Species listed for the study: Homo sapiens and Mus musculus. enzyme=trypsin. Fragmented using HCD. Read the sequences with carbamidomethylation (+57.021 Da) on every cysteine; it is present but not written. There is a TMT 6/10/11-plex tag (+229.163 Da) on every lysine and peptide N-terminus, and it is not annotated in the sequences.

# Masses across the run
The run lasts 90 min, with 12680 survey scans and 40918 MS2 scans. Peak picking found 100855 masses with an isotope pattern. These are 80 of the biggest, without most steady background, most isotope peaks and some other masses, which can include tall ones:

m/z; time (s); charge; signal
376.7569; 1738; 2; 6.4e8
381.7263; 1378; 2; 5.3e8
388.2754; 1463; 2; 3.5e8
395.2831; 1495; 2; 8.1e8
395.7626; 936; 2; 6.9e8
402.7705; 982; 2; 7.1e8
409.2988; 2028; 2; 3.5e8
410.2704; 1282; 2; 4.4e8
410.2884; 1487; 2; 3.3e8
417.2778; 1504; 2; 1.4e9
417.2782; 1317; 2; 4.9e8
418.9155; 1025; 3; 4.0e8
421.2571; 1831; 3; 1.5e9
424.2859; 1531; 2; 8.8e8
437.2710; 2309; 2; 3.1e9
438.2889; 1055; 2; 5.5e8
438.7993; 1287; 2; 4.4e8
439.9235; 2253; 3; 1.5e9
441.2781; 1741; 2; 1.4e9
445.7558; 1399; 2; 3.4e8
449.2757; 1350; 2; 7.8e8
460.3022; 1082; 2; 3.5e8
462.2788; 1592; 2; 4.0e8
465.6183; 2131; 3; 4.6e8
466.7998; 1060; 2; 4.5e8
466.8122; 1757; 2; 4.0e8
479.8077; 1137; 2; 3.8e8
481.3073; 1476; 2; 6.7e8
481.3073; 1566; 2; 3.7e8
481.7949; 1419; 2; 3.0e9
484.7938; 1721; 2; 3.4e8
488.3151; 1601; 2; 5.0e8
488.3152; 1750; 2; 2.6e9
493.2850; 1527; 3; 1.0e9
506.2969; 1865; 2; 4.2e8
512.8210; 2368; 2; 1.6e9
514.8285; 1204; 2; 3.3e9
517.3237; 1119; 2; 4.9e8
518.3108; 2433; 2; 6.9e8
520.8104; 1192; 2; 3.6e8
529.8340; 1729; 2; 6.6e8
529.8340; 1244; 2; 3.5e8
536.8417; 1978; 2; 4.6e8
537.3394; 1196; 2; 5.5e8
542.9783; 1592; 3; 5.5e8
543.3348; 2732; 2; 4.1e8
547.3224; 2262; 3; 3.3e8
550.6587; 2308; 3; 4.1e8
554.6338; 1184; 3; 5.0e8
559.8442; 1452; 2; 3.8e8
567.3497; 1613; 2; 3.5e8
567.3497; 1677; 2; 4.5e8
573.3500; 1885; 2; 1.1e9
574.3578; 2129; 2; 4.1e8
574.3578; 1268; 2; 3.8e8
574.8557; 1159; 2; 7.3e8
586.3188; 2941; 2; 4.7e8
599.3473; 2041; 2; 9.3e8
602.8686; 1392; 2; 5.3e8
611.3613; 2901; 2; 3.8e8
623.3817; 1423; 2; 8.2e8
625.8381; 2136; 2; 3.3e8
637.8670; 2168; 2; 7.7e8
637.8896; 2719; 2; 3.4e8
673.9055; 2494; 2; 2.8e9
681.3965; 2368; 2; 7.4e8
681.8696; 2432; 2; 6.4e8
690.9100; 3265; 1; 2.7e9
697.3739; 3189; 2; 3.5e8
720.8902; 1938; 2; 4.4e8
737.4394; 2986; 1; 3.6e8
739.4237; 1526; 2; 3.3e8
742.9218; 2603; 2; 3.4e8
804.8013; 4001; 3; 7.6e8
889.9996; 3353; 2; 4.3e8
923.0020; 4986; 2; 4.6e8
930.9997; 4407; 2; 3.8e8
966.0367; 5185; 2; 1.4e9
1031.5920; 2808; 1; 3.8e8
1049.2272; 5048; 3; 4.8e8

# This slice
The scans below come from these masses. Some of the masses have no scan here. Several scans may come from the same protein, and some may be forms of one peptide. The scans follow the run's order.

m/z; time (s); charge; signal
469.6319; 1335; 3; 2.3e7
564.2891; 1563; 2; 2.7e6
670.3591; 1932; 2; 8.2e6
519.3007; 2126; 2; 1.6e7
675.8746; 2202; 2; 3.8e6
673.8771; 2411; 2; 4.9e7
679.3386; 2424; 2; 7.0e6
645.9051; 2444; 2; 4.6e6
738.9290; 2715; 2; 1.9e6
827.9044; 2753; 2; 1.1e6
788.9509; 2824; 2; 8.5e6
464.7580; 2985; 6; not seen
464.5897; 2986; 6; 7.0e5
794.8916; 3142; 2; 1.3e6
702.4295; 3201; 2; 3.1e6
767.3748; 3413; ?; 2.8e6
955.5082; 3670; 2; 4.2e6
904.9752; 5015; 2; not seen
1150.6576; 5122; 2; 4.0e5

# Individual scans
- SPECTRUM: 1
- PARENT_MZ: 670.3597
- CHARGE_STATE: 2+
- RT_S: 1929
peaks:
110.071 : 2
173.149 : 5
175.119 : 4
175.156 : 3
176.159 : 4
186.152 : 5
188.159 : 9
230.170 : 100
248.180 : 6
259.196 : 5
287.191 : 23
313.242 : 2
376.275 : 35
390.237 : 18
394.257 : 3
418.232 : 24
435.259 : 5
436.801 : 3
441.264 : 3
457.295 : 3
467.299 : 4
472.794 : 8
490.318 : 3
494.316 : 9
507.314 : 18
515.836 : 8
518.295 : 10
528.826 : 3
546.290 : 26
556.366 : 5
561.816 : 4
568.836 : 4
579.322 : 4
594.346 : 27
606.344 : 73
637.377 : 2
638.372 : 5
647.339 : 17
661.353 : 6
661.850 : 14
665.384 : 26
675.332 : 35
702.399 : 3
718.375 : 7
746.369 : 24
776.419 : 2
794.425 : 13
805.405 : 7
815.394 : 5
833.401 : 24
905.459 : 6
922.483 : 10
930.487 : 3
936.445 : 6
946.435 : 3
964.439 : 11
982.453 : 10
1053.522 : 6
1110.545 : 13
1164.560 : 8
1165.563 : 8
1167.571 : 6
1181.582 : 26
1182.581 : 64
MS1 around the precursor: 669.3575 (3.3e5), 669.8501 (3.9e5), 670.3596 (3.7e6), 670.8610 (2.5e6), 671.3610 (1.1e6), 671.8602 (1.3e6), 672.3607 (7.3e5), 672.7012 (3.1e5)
Ion assignments:
- 376.275: y1 +K
- 507.314: y2 +M
- 594.346: y3 +S
- 665.384: y4 +A
- 794.425: y5 +E
- 922.483: y6 +Q
- 1053.522: y7 +M
- 287.191: b1 +G
- 418.232: b2 +M
- 546.290: b3 +Q
- 675.332: b4 +E
- 746.369: b5 +A
- 833.401: b6 +S
- 964.439: b7 +M
- 776.419: y5-H2O
- 905.459: y6-NH3
- 815.394: b6-H2O
- 946.435: b7-H2O
- 259.196: a1
- 390.237: a2
- 518.295: a3
- 647.339: a4
- 718.375: a5
- 805.405: a6
- 936.445: a7
- 661.353: parent-H2O++
- 661.850: parent-NH3++
- 230.170: intact tag
First choice: GMQEASMK (99%)
Source protein: Amphiphysin (Amph, Q7TQF7)

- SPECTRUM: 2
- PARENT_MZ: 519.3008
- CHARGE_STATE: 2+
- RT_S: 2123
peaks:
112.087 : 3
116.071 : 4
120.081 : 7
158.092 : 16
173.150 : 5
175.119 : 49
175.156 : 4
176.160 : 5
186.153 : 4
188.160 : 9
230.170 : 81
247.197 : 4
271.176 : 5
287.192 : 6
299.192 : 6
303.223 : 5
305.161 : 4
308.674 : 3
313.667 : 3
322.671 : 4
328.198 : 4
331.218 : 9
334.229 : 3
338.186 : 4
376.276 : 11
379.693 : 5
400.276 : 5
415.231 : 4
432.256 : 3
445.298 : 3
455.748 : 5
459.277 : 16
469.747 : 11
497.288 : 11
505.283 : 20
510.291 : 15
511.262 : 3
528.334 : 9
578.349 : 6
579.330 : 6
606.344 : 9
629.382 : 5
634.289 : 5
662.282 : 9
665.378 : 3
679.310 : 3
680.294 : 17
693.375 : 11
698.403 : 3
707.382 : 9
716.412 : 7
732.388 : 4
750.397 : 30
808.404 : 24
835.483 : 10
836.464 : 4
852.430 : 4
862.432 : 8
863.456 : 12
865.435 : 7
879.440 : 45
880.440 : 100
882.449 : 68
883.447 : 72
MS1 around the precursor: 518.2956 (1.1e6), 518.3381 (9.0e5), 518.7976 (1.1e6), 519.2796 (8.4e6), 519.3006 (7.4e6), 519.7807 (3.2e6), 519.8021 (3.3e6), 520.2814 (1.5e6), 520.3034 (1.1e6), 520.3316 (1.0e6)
Ion assignments:
- 175.119: y1 +R
- 432.256: y4 +SGL
- 579.330: y5 +F
- 707.382: y6 +Q
- 331.218: b1 +T
- 459.277: b2 +Q
- 606.344: b3 +F
- 693.375: b4 +S
- 750.397: b5 +G
- 158.092: y1-NH3
- 271.176: y2-NH3
- 328.198: y3-NH3
- 415.231: y4-NH3
- 732.388: b5-H2O
- 303.223: a1
- 578.349: a3
- 665.378: a4
- 510.291: parent-H2O++
- 112.087: R-NH3 immonium
- 120.081: F immonium
- 230.170: intact tag
First choice: TQFSGLR (99%)
Source protein: Lysosomal alpha-mannosidase (Man2b1, O09159)

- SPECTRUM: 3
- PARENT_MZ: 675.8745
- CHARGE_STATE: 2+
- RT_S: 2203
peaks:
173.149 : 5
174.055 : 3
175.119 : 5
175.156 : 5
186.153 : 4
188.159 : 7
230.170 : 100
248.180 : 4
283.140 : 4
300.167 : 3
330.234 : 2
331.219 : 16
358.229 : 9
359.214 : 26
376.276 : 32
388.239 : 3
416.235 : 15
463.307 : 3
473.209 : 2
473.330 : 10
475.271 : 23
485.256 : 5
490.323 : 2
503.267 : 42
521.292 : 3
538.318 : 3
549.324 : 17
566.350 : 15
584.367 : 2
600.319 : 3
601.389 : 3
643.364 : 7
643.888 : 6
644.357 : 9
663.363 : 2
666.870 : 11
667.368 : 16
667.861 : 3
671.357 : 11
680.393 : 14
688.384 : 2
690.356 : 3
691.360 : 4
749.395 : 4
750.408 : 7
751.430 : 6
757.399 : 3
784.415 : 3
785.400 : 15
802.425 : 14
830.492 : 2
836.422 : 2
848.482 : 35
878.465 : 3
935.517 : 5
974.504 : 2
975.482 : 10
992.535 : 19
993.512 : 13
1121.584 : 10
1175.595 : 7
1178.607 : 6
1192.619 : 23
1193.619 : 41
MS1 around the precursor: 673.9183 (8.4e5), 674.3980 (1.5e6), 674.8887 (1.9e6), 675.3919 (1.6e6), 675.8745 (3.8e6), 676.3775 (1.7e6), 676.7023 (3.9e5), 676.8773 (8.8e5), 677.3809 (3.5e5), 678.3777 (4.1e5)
Ion assignments:
- 376.276: y1 +K
- 566.350: y2 +W[Trp->Kynurenin]
- 680.393: y3 +N
- 751.430: y4 +A
- 848.482: y5 +P
- 935.517: y6 +S
- 992.535: y7 +G
- 359.214: b1 +E
- 416.235: b2 +G
- 503.267: b3 +S
- 600.319: b4 +P
- 671.357: b5 +A
- 785.400: b6 +N
- 975.482: b7 +W[Trp->Kynurenin]
- 549.324: y2-NH3
- 663.363: y3-NH3
- 485.256: b3-H2O
- 331.219: a1
- 388.239: a2
- 475.271: a3
- 643.364: a5
- 666.870: parent-H2O++
- 667.368: parent-NH3++
- 283.140: int PAN
- 230.170: intact tag
First choice: EGSPANW[Trp->Kynurenin]K (90%)
Source protein: Actin-like protein 6A (Actl6a, Q9Z2N8)

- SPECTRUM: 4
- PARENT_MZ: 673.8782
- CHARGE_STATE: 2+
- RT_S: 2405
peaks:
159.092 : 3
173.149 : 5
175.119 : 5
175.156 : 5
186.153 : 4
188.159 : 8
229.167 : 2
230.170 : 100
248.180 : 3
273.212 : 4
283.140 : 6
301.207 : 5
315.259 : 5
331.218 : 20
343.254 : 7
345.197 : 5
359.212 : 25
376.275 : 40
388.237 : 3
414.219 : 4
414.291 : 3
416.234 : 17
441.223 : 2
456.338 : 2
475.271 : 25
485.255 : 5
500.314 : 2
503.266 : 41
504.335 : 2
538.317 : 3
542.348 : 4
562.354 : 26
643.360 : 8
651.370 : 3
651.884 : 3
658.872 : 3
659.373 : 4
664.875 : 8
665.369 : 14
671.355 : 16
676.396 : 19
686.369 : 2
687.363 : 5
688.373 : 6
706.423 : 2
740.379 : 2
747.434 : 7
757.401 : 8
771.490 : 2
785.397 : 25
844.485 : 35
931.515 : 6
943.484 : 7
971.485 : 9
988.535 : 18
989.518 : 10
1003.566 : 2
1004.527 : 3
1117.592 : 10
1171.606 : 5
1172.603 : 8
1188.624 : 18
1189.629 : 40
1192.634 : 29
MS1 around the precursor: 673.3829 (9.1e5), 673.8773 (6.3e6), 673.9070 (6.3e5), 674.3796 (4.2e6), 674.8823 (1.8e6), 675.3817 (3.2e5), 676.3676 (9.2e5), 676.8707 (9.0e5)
Relative to scan 3, the neutral mass is about 3.99 Da lighter. The peaks in common include scan 3's b1, b2, b3, b5, b6 and y1. Moved by the same mass: that scan's b7 to 971.485, y2 to 562.354, y3 to 676.396, y4 to 747.434, y5 to 844.485.
Ion assignments:
- 376.275: y1 +K
- 562.354: y2 +W
- 676.396: y3 +N
- 747.434: y4 +A
- 844.485: y5 +P
- 931.515: y6 +S
- 988.535: y7 +G
- 359.212: b1 +E
- 416.234: b2 +G
- 503.266: b3 +S
- 671.355: b5 +PA
- 785.397: b6 +N
- 971.485: b7 +W
- 659.373: y3-NH3
- 485.255: b3-H2O
- 331.218: a1
- 388.237: a2
- 475.271: a3
- 643.360: a5
- 757.401: a6
- 943.484: a7
- 664.875: parent-H2O++
- 665.369: parent-NH3++
- 283.140: int PAN
- 159.092: W immonium
- 230.170: intact tag
First choice: EGSPANWK (99%)
Source protein: Actin-like protein 6A (Actl6a, Q9Z2N8)

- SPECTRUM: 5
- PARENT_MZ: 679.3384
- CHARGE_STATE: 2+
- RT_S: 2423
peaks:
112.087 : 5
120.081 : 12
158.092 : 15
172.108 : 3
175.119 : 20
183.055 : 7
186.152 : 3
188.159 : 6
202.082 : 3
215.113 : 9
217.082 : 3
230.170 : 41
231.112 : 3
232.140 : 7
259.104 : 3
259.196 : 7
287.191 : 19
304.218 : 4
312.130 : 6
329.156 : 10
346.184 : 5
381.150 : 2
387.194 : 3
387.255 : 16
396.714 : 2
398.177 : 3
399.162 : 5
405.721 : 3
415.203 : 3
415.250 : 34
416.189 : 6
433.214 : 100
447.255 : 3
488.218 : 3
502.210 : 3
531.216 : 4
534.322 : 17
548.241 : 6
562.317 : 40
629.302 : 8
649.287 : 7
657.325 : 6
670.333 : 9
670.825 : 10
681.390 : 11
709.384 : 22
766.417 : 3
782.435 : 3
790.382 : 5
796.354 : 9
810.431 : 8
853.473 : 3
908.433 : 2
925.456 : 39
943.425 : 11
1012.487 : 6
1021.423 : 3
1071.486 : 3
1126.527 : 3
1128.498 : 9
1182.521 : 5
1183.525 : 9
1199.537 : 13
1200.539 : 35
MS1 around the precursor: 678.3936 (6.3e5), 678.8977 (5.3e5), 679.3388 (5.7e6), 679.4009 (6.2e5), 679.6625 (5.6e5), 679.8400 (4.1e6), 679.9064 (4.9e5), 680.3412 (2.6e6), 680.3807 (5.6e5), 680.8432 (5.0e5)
Ion assignments:
- 175.119: y1 +R
- 232.140: y2 +G
- 346.184: y3 +N
- 433.214: y4 +S
- 548.241: y5 +D
- 649.287: y6 +T
- 796.354: y7 +F
- 943.425: y8 +F
- 1071.486: y9 +Q
- 287.191: b1 +G
- 415.250: b2 +Q
- 562.317: b3 +F
- 709.384: b4 +F
- 810.431: b5 +T
- 925.456: b6 +D
- 1012.487: b7 +S
- 1126.527: b8 +N
- 158.092: y1-NH3
- 215.113: y2-NH3
- 329.156: y3-NH3
- 415.203: y4-H2O
- 416.189: y4-NH3
- 531.216: y5-NH3
- 908.433: b6-NH3
- 259.196: a1
- 387.255: a2
- 534.322: a3
- 681.390: a4
- 782.435: a5
- 670.333: parent-H2O++
- 670.825: parent-NH3++
- 202.082: int SN
- 217.082: int TD
- 259.104: int SNG
- 112.087: R-NH3 immonium
- 120.081: F immonium
- 230.170: intact tag
First choice: GQFFTDSNGR (99%)
Source protein: Lysosomal alpha-mannosidase (Man2b1, O09159)

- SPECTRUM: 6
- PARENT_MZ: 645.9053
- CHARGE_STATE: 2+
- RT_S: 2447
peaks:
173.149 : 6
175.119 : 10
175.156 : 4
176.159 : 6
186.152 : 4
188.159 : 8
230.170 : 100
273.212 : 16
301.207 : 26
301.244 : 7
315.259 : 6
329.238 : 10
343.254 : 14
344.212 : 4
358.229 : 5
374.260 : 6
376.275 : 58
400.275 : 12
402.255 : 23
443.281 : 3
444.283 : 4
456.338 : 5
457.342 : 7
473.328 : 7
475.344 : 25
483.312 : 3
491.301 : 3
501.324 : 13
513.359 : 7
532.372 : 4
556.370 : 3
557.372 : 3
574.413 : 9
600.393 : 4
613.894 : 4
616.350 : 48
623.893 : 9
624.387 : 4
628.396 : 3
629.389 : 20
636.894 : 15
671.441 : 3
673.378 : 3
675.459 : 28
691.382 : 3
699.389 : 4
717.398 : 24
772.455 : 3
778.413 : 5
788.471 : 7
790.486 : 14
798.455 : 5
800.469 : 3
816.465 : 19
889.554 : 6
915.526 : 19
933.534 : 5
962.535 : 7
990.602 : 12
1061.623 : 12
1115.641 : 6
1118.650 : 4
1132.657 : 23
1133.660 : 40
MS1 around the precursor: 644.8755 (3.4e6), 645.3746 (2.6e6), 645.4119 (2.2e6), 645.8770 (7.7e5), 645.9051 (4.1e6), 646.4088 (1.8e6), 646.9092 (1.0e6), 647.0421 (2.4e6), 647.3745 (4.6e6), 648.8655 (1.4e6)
Ion assignments:
- 376.275: y1 +K
- 475.344: y2 +V
- 574.413: y3 +V
- 675.459: y4 +T
- 790.486: y5 +D
- 889.554: y6 +V
- 990.602: y7 +T
- 301.207: b1 +A
- 402.255: b2 +T
- 501.324: b3 +V
- 616.350: b4 +D
- 717.398: b5 +T
- 816.465: b6 +V
- 915.526: b7 +V
- 483.312: b3-H2O
- 699.389: b5-H2O
- 798.455: b6-H2O
- 273.212: a1
- 374.260: a2
- 473.328: a3
- 788.471: a6
- 636.894: parent-H2O++
- 230.170: intact tag
First choice: ATVDTVVK (99%)
Source protein: Probable ATP-dependent RNA helicase DHX35 (Dhx35, A2ACQ1)

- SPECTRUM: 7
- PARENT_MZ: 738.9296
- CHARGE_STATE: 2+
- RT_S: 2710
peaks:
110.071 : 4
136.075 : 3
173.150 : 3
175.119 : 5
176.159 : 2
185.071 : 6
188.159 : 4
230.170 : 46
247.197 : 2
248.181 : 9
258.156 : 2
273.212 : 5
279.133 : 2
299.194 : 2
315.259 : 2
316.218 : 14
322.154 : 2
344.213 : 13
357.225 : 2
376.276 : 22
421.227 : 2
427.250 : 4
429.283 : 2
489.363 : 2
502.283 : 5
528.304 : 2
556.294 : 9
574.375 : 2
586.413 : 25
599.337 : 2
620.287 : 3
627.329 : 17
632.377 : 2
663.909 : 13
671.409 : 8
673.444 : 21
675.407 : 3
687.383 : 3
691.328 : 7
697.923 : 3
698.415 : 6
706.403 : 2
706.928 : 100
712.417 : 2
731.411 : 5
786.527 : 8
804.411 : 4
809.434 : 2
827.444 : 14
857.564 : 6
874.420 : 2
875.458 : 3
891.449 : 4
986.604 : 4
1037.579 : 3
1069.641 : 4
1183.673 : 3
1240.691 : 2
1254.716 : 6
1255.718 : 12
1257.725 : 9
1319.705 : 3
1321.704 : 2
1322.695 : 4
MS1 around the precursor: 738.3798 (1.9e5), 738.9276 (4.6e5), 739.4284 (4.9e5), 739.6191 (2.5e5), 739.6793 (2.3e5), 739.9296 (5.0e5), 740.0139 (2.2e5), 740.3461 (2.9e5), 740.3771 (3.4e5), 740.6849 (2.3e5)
Ion assignments:
- 376.276: y1 +K
- 489.363: y2 +L
- 586.413: y3 +P
- 673.444: y4 +S
- 786.527: y5 +I
- 857.564: y6 +A
- 429.283: y6++
- 986.604: y7 +E
- 344.213: b1 +N
- 620.287: b3 +M[Oxidation]E
- 691.328: b4 +A
- 804.411: b5 +I
- 891.449: b6 +S
- 1069.641: y8-CH4SO
- 427.250: b2-CH4SO
- 556.294: b3-CH4SO
- 627.329: b4-CH4SO
- 827.444: b6-CH4SO
- 874.420: b6-NH3
- 1037.579: b8-CH4SO
- 316.218: a1
- 706.928: parent-CH4SO++
- 230.170: intact tag
First choice: NM[Oxidation]EAISPLK (99%)
Source protein: Actin-like protein 6A (Actl6a, Q9Z2N8)

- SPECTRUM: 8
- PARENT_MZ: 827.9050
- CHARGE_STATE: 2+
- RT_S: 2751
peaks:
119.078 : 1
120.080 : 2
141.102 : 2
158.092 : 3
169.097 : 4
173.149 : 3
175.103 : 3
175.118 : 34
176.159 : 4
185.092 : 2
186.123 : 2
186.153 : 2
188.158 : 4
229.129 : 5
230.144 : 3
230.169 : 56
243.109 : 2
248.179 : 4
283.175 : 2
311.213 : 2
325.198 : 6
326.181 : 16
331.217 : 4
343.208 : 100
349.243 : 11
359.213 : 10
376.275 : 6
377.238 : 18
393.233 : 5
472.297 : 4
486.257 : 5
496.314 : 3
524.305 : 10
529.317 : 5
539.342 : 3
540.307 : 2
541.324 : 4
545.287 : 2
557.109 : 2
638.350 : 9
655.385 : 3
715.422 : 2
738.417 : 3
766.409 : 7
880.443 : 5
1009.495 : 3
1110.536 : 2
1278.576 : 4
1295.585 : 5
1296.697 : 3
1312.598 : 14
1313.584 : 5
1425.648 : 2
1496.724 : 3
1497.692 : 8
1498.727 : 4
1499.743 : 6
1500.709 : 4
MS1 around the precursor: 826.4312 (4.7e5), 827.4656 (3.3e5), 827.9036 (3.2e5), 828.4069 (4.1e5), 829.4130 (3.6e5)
Ion assignments:
- 175.118: y1 +R
- 343.208: y3 +PA
- 1278.576: y11
- 377.238: b1 +F
- 524.305: b2 +F
- 638.350: b3 +N
- 766.409: b4 +Q
- 880.443: b5 +N
- 1009.495: b6 +E
- 1110.536: b7 +T
- 1312.598: b9 +SD
- 158.092: y1-NH3
- 229.129: y2-NH3
- 325.198: y3-H2O
- 326.181: y3-NH3
- 1295.585: b9-NH3
- 349.243: a1
- 496.314: a2
- 738.417: a4
- 141.102: int PA-CO
- 169.097: int PA
- 243.109: int NQ
- 120.080: F immonium
- 230.169: intact tag
First choice: FFNQNETSDPAR (99%)
Source protein: Probable ATP-dependent RNA helicase DHX35 (Dhx35, A2ACQ1)

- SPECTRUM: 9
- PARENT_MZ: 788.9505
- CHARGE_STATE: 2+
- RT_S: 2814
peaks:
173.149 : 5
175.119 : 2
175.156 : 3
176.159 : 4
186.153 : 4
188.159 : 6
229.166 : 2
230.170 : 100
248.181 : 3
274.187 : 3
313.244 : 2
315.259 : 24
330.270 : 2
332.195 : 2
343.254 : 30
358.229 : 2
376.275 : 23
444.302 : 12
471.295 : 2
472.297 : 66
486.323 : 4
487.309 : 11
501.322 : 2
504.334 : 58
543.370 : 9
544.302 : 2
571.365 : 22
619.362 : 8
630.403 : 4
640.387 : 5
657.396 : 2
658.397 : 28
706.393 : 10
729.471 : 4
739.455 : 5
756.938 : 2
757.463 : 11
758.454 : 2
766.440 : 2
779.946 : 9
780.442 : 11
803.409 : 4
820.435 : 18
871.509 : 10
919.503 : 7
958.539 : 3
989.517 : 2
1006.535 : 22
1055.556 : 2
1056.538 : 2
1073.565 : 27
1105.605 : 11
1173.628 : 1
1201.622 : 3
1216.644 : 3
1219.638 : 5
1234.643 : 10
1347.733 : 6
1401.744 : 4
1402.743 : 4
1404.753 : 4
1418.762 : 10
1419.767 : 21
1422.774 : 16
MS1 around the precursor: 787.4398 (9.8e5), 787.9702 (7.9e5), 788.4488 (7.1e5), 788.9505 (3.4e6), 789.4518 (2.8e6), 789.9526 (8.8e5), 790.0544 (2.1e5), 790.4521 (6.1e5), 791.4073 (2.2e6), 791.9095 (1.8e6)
Ion assignments:
- 376.275: y1 +K
- 504.334: y2 +Q
- 619.362: y3 +D
- 706.393: y4 +S
- 820.435: y5 +N
- 919.503: y6 +V
- 1006.535: y7 +S
- 1105.605: y8 +V
- 1234.643: y9 +E
- 343.254: b1 +L
- 472.297: b2 +E
- 571.365: b3 +V
- 658.397: b4 +S
- 757.463: b5 +V
- 871.509: b6 +N
- 958.539: b7 +S
- 1073.565: b8 +D
- 1201.622: b9 +Q
- 486.323: y2-H2O
- 487.309: y2-NH3
- 803.409: y5-NH3
- 989.517: y7-NH3
- 544.302: y8-H2O++
- 1216.644: y9-H2O
- 640.387: b4-H2O
- 739.455: b5-H2O
- 1055.556: b8-H2O
- 1056.538: b8-NH3
- 315.259: a1
- 444.302: a2
- 543.370: a3
- 630.403: a4
- 729.471: a5
- 1173.628: a9
- 779.946: parent-H2O++
- 780.442: parent-NH3++
- 230.170: intact tag
First choice: LEVSVNSDQK (99%)
Source protein: Integrin alpha-V (Itgav, P43406)

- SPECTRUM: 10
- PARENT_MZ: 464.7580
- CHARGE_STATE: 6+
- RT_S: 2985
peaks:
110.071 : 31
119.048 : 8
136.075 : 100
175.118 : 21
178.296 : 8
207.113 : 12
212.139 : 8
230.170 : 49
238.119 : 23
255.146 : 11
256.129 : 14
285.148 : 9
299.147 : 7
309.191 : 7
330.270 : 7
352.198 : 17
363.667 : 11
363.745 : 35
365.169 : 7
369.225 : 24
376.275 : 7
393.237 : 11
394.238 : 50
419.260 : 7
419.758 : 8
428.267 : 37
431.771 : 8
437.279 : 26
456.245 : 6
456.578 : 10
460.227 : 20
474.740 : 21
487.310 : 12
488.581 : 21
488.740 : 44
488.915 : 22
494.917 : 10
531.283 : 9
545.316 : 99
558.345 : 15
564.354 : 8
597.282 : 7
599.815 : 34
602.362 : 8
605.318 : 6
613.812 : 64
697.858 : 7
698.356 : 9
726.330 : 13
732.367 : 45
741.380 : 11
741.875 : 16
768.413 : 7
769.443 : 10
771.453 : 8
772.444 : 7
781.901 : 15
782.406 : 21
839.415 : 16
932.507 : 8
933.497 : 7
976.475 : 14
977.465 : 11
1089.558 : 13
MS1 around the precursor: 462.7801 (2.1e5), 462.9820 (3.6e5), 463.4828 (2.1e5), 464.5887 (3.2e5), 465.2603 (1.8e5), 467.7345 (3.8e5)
Ion assignments:
- 175.118: y1 +R
- 369.225: y3 +PP
- 363.745: y4++ +K
- 428.267: y5++ +E
- 545.316: y7++ +YA
- 460.227: b2 +DD
- 597.282: b3 +H
- 299.147: b3++
- 726.330: b4 +E
- 363.667: b4++
- 839.415: b5 +L
- 976.475: b6 +H
- 488.740: b6++
- 1089.558: b7 +I
- 613.812: b8++ +H
- 697.858: b10++ +PA
- 741.380: b11++ +S
- 255.146: y2-NH3
- 352.198: y3-NH3
- 419.260: y5-H2O++
- 419.758: y5-NH3++
- 732.367: b11-H2O++
- 781.901: b12-H2O++
- 238.119: int PAS-H2O
- 256.129: int PAS
- 487.310: int EK
- 558.345: int AEK
- 110.071: H immonium
- 136.075: Y immonium
- 230.170: intact tag
- 698.356: b10++ isotope
- 741.875: b11++ isotope
- 782.406: b12-H2O++ isotope
First choice: DDHELHIHPASVLYAEKPPR with an M+1 precursor (99%)
Source protein: Probable ATP-dependent RNA helicase DHX35 (Dhx35, A2ACQ1)

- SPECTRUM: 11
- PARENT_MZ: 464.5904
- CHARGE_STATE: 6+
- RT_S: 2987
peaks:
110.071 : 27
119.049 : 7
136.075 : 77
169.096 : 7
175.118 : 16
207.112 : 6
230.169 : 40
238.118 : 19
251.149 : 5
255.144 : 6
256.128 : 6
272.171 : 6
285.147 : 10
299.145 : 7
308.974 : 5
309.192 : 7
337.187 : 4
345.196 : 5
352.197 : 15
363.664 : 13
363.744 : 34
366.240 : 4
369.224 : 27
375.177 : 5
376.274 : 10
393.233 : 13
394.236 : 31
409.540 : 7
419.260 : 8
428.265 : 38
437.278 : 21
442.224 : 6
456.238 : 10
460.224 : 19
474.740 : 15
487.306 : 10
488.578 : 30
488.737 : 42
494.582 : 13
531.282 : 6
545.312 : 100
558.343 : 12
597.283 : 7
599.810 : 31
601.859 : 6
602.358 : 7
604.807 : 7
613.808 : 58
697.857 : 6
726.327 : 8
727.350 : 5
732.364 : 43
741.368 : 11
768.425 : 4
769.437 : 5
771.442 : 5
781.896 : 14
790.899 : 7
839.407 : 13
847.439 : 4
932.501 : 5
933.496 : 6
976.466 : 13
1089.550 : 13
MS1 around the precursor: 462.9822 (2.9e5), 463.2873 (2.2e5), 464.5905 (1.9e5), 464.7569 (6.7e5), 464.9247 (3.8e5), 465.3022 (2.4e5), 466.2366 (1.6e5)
Ion assignments:
- 175.118: y1 +R
- 272.171: y2 +P
- 369.224: y3 +P
- 363.744: y4++ +K
- 428.265: y5++ +E
- 545.312: y7++ +YA
- 601.859: y8++ +L
- 345.196: b1 +D
- 460.224: b2 +D
- 597.283: b3 +H
- 299.145: b3++
- 726.327: b4 +E
- 363.664: b4++
- 839.407: b5 +L
- 976.466: b6 +H
- 488.737: b6++
- 1089.550: b7 +I
- 613.808: b8++ +H
- 409.540: b8+++
- 697.857: b10++ +PA
- 741.368: b11++ +S
- 494.582: b11+++
- 790.899: b12++ +V
- 847.439: b13++ +L
- 255.144: y2-NH3
- 352.197: y3-NH3
- 419.260: y5-H2O++
- 604.807: b8-H2O++
- 732.364: b11-H2O++
- 781.896: b12-H2O++
- 169.096: int PA
- 238.118: int PAS-H2O
- 251.149: int LH
- 256.128: int PAS
- 487.306: int EK
- 558.343: int AEK
- 110.071: H immonium
- 136.075: Y immonium
- 230.169: intact tag
- 602.358: y8++ isotope
First choice: DDHELHIHPASVLYAEKPPR (99%)
Source protein: Probable ATP-dependent RNA helicase DHX35 (Dhx35, A2ACQ1)

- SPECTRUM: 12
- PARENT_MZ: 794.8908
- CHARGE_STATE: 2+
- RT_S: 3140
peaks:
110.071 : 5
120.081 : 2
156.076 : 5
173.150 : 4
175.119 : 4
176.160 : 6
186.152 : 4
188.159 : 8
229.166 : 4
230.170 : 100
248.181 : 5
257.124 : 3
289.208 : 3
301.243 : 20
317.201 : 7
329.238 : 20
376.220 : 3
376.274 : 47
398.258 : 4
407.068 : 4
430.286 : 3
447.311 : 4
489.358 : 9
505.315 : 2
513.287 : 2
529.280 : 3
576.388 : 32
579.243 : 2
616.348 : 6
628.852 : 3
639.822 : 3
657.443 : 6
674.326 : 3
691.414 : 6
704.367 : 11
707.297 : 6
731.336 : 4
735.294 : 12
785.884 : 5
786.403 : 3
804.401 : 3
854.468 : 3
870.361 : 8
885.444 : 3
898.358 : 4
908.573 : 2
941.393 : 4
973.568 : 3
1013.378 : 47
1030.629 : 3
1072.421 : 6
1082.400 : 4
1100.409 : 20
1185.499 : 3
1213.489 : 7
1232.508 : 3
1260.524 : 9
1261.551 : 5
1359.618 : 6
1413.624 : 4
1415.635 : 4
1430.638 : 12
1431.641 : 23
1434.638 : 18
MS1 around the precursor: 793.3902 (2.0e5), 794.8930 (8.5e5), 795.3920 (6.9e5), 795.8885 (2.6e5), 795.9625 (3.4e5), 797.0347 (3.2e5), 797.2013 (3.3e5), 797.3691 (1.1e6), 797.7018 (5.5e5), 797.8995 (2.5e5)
Ion assignments: no assignments
First choice: unknown

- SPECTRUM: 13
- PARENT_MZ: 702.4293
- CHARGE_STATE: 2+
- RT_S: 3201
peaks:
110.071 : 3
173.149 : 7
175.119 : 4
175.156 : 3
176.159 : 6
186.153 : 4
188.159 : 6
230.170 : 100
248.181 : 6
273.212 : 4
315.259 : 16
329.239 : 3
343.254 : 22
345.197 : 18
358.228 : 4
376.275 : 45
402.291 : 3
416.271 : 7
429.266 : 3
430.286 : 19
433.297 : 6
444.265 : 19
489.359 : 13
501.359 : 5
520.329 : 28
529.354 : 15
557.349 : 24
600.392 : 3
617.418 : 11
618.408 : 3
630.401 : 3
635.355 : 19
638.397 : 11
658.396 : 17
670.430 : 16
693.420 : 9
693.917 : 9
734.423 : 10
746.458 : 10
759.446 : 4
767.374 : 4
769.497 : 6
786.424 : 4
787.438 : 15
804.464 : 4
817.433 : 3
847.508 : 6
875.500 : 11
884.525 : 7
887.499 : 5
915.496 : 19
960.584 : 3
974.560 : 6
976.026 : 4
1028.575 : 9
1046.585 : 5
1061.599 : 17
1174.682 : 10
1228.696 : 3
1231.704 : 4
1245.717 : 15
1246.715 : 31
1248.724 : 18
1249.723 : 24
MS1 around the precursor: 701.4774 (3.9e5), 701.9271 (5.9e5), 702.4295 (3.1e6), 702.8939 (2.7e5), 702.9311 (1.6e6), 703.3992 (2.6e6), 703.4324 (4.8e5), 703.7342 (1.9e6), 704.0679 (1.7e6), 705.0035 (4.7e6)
Ion assignments:
- 376.275: y1 +K
- 433.297: y2 +G
- 520.329: y3 +S
- 635.355: y4 +D
- 734.423: y5 +V
- 847.508: y6 +I
- 960.584: y7 +I
- 345.197: b1 +D
- 444.265: b2 +V
- 557.349: b3 +I
- 670.430: b4 +I
- 769.497: b5 +V
- 884.525: b6 +D
- 1028.575: b8 +SG
- 416.271: a2
- 529.354: a3
- 693.420: parent-H2O++
- 693.917: parent-NH3++
- 230.170: intact tag
First choice: DVIIVDSGK (99%)
Source protein: Peptidyl-prolyl cis-trans isomerase B (Ppib, P24369)

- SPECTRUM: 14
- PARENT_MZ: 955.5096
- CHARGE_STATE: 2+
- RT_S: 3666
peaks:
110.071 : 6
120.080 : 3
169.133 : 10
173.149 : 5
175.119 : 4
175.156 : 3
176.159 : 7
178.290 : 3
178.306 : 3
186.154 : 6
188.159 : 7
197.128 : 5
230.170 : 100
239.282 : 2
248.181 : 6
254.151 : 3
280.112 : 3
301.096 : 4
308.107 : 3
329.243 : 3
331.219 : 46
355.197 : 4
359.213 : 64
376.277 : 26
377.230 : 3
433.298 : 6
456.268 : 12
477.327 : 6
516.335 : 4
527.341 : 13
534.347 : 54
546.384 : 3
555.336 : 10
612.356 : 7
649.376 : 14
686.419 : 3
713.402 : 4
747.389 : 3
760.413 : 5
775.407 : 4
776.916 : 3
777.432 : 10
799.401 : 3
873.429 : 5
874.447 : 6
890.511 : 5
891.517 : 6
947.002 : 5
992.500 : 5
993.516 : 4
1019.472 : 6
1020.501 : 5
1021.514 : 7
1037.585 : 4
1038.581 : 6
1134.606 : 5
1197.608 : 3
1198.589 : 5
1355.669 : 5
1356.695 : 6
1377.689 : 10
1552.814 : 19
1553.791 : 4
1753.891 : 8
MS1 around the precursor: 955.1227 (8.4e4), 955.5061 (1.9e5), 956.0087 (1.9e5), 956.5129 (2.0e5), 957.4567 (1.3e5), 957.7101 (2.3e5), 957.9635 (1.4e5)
Ion assignments:
- 376.277: y1 +K
- 477.327: y2 +T
- 534.347: y3 +G
- 649.376: y4 +D
- 777.432: y5 +Q
- 890.511: y6 +L
- 1037.585: y7 +F
- 1197.608: y8 +C
- 1355.669: y10 +GT
- 359.213: b1 +E
- 456.268: b2 +P
- 555.336: b3 +V
- 612.356: b4 +G
- 713.402: b5 +T
- 873.429: b6 +C
- 1020.501: b7 +F
- 516.335: y3-H2O
- 760.413: y5-NH3
- 331.219: a1
- 527.341: a3
- 947.002: parent-NH3++
- 169.133: int PV-CO
- 197.128: int PV
- 254.151: int PVG
- 280.112: int CF-CO
- 308.107: int CF
- 355.197: int PVGT
- 120.080: F immonium
- 230.170: intact tag
First choice: EPVGTCFLQDGTK (99%)
Source protein: Integrin alpha-V (Itgav, P43406)

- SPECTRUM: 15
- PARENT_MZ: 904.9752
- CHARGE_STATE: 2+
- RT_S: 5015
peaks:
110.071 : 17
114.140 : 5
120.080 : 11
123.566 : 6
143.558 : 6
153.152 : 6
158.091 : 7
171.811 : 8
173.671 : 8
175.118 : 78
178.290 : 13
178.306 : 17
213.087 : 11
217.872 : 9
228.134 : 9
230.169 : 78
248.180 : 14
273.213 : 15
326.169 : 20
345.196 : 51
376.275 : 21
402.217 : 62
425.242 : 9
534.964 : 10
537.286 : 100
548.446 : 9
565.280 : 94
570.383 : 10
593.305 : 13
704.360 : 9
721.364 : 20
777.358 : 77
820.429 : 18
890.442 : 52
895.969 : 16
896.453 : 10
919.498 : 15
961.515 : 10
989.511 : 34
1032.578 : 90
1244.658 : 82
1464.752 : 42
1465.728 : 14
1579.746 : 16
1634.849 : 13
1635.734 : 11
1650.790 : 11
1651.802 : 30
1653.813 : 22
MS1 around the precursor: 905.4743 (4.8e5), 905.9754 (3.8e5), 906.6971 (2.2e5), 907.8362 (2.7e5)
Ion assignments:
- 175.118: y1 +R
- 593.305: y5
- 721.364: y7 +GA
- 820.429: y8 +V
- 919.498: y9 +V
- 1032.578: y10 +L
- 1244.658: y12 +PD
- 704.360: y13++ +Y
- 1464.752: y14 +G
- 345.196: b1 +N[Deamidated]
- 402.217: b2 +G
- 565.280: b3 +Y
- 777.358: b5 +PD
- 890.442: b6 +L
- 989.511: b7 +V
- 158.091: y1-NH3
- 537.286: a3
- 961.515: a7
- 895.969: parent-H2O++
- 896.453: parent-NH3++
- 213.087: int PD
- 228.134: int VGA
- 326.169: int PDL
- 120.080: F immonium
- 230.169: intact tag
First choice: N[Deamidated]GYPDLVVGAFGVDR (99%)
Source protein: Integrin alpha-V (Itgav, P43406)

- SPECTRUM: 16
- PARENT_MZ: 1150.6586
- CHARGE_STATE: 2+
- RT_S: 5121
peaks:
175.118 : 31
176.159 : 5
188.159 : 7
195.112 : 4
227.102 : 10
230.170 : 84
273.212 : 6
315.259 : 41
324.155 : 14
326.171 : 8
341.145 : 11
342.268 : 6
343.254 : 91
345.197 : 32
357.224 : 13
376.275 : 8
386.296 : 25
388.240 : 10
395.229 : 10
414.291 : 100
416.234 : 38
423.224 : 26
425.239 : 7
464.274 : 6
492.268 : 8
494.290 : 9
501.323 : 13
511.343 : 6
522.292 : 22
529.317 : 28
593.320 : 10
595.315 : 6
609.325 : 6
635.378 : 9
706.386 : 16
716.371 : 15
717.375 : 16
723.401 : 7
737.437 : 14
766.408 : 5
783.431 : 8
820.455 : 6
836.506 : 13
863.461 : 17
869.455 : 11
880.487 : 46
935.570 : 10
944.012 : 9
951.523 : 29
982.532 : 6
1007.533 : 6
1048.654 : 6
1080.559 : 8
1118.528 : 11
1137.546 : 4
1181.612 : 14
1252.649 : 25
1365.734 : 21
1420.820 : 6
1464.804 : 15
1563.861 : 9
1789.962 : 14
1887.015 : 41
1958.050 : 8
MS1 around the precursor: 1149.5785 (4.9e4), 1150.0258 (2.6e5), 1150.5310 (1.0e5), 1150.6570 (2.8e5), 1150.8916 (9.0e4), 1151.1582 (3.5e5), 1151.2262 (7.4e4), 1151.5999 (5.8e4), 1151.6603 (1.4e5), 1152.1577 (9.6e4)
Ion assignments:
- 175.118: y1 +R
- 783.431: y7
- 880.487: y8 +P
- 951.523: y9 +A
- 1080.559: y10 +E
- 1181.612: y11 +T
- 1252.649: y12 +A
- 1365.734: y13 +I
- 1464.804: y14 +V
- 1563.861: y15 +V
- 1789.962: y17 +PE
- 1887.015: y18 +P
- 944.012: y18++
- 1958.050: y19 +A
- 343.254: b1 +L
- 414.291: b2 +A
- 511.343: b3 +P
- 737.437: b5 +PE
- 836.506: b6 +V
- 935.570: b7 +V
- 1048.654: b8 +I
- 1420.820: b12
- 766.408: y7-NH3
- 863.461: y8-NH3
- 315.259: a1
- 386.296: a2
- 195.112: int PP
- 227.102: int PE
- 324.155: int PPE
- 326.171: int PEV
- 395.229: int PPSL
- 423.224: int PPEV
- 425.239: int PEVV
- 522.292: int PPEVV
- 609.325: int PPSLVD
- 635.378: int PPEVVI
- 230.170: intact tag
First choice: LAPPEVVIATEAPPPSLVDR (99%)
Source protein: Protein Abitram (Abitram, Q80ZQ9)

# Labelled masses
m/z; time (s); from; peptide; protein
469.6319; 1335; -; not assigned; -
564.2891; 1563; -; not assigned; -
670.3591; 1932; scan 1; GMQEASMK; Amph
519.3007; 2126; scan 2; TQFSGLR; Man2b1
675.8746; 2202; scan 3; EGSPANW[Trp->Kynurenin]K; Actl6a
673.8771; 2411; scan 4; EGSPANWK; Actl6a
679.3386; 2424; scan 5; GQFFTDSNGR; Man2b1
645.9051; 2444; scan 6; ATVDTVVK; Dhx35
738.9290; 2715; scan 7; NM[Oxidation]EAISPLK; Actl6a
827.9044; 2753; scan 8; FFNQNETSDPAR; Dhx35
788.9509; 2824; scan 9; LEVSVNSDQK; Itgav
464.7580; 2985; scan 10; DDHELHIHPASVLYAEKPPR with an M+1 precursor; Dhx35
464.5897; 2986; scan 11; DDHELHIHPASVLYAEKPPR; Dhx35
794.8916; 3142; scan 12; not assigned; -
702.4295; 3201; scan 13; DVIIVDSGK; Ppib
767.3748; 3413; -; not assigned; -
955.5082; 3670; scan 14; EPVGTCFLQDGTK; Itgav
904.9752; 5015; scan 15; N[Deamidated]GYPDLVVGAFGVDR; Itgav
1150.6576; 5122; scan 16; LAPPEVVIATEAPPPSLVDR; Abitram

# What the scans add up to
- Scans 2 and 5: 2 peptides of Lysosomal alpha-mannosidase (Man2b1, O09159). These scans cover residues 742-751 and 888-894 of its 1013 residues.
- Scans 3, 4 and 7: 2 peptides of Actin-like protein 6A (Actl6a, Q9Z2N8). These scans cover residues 81-89 and 231-238 of its 429 residues.
- Scans 6, 8, 10 and 11: 3 peptides of Probable ATP-dependent RNA helicase DHX35 (Dhx35, A2ACQ1). These scans cover residues 219-230, 260-267 and 632-651 of its 703 residues.
- Scans 9, 14 and 15: 3 peptides of Integrin alpha-V (Itgav, P43406). These scans cover residues 153-165, 447-461 and 636-645 of its 1044 residues.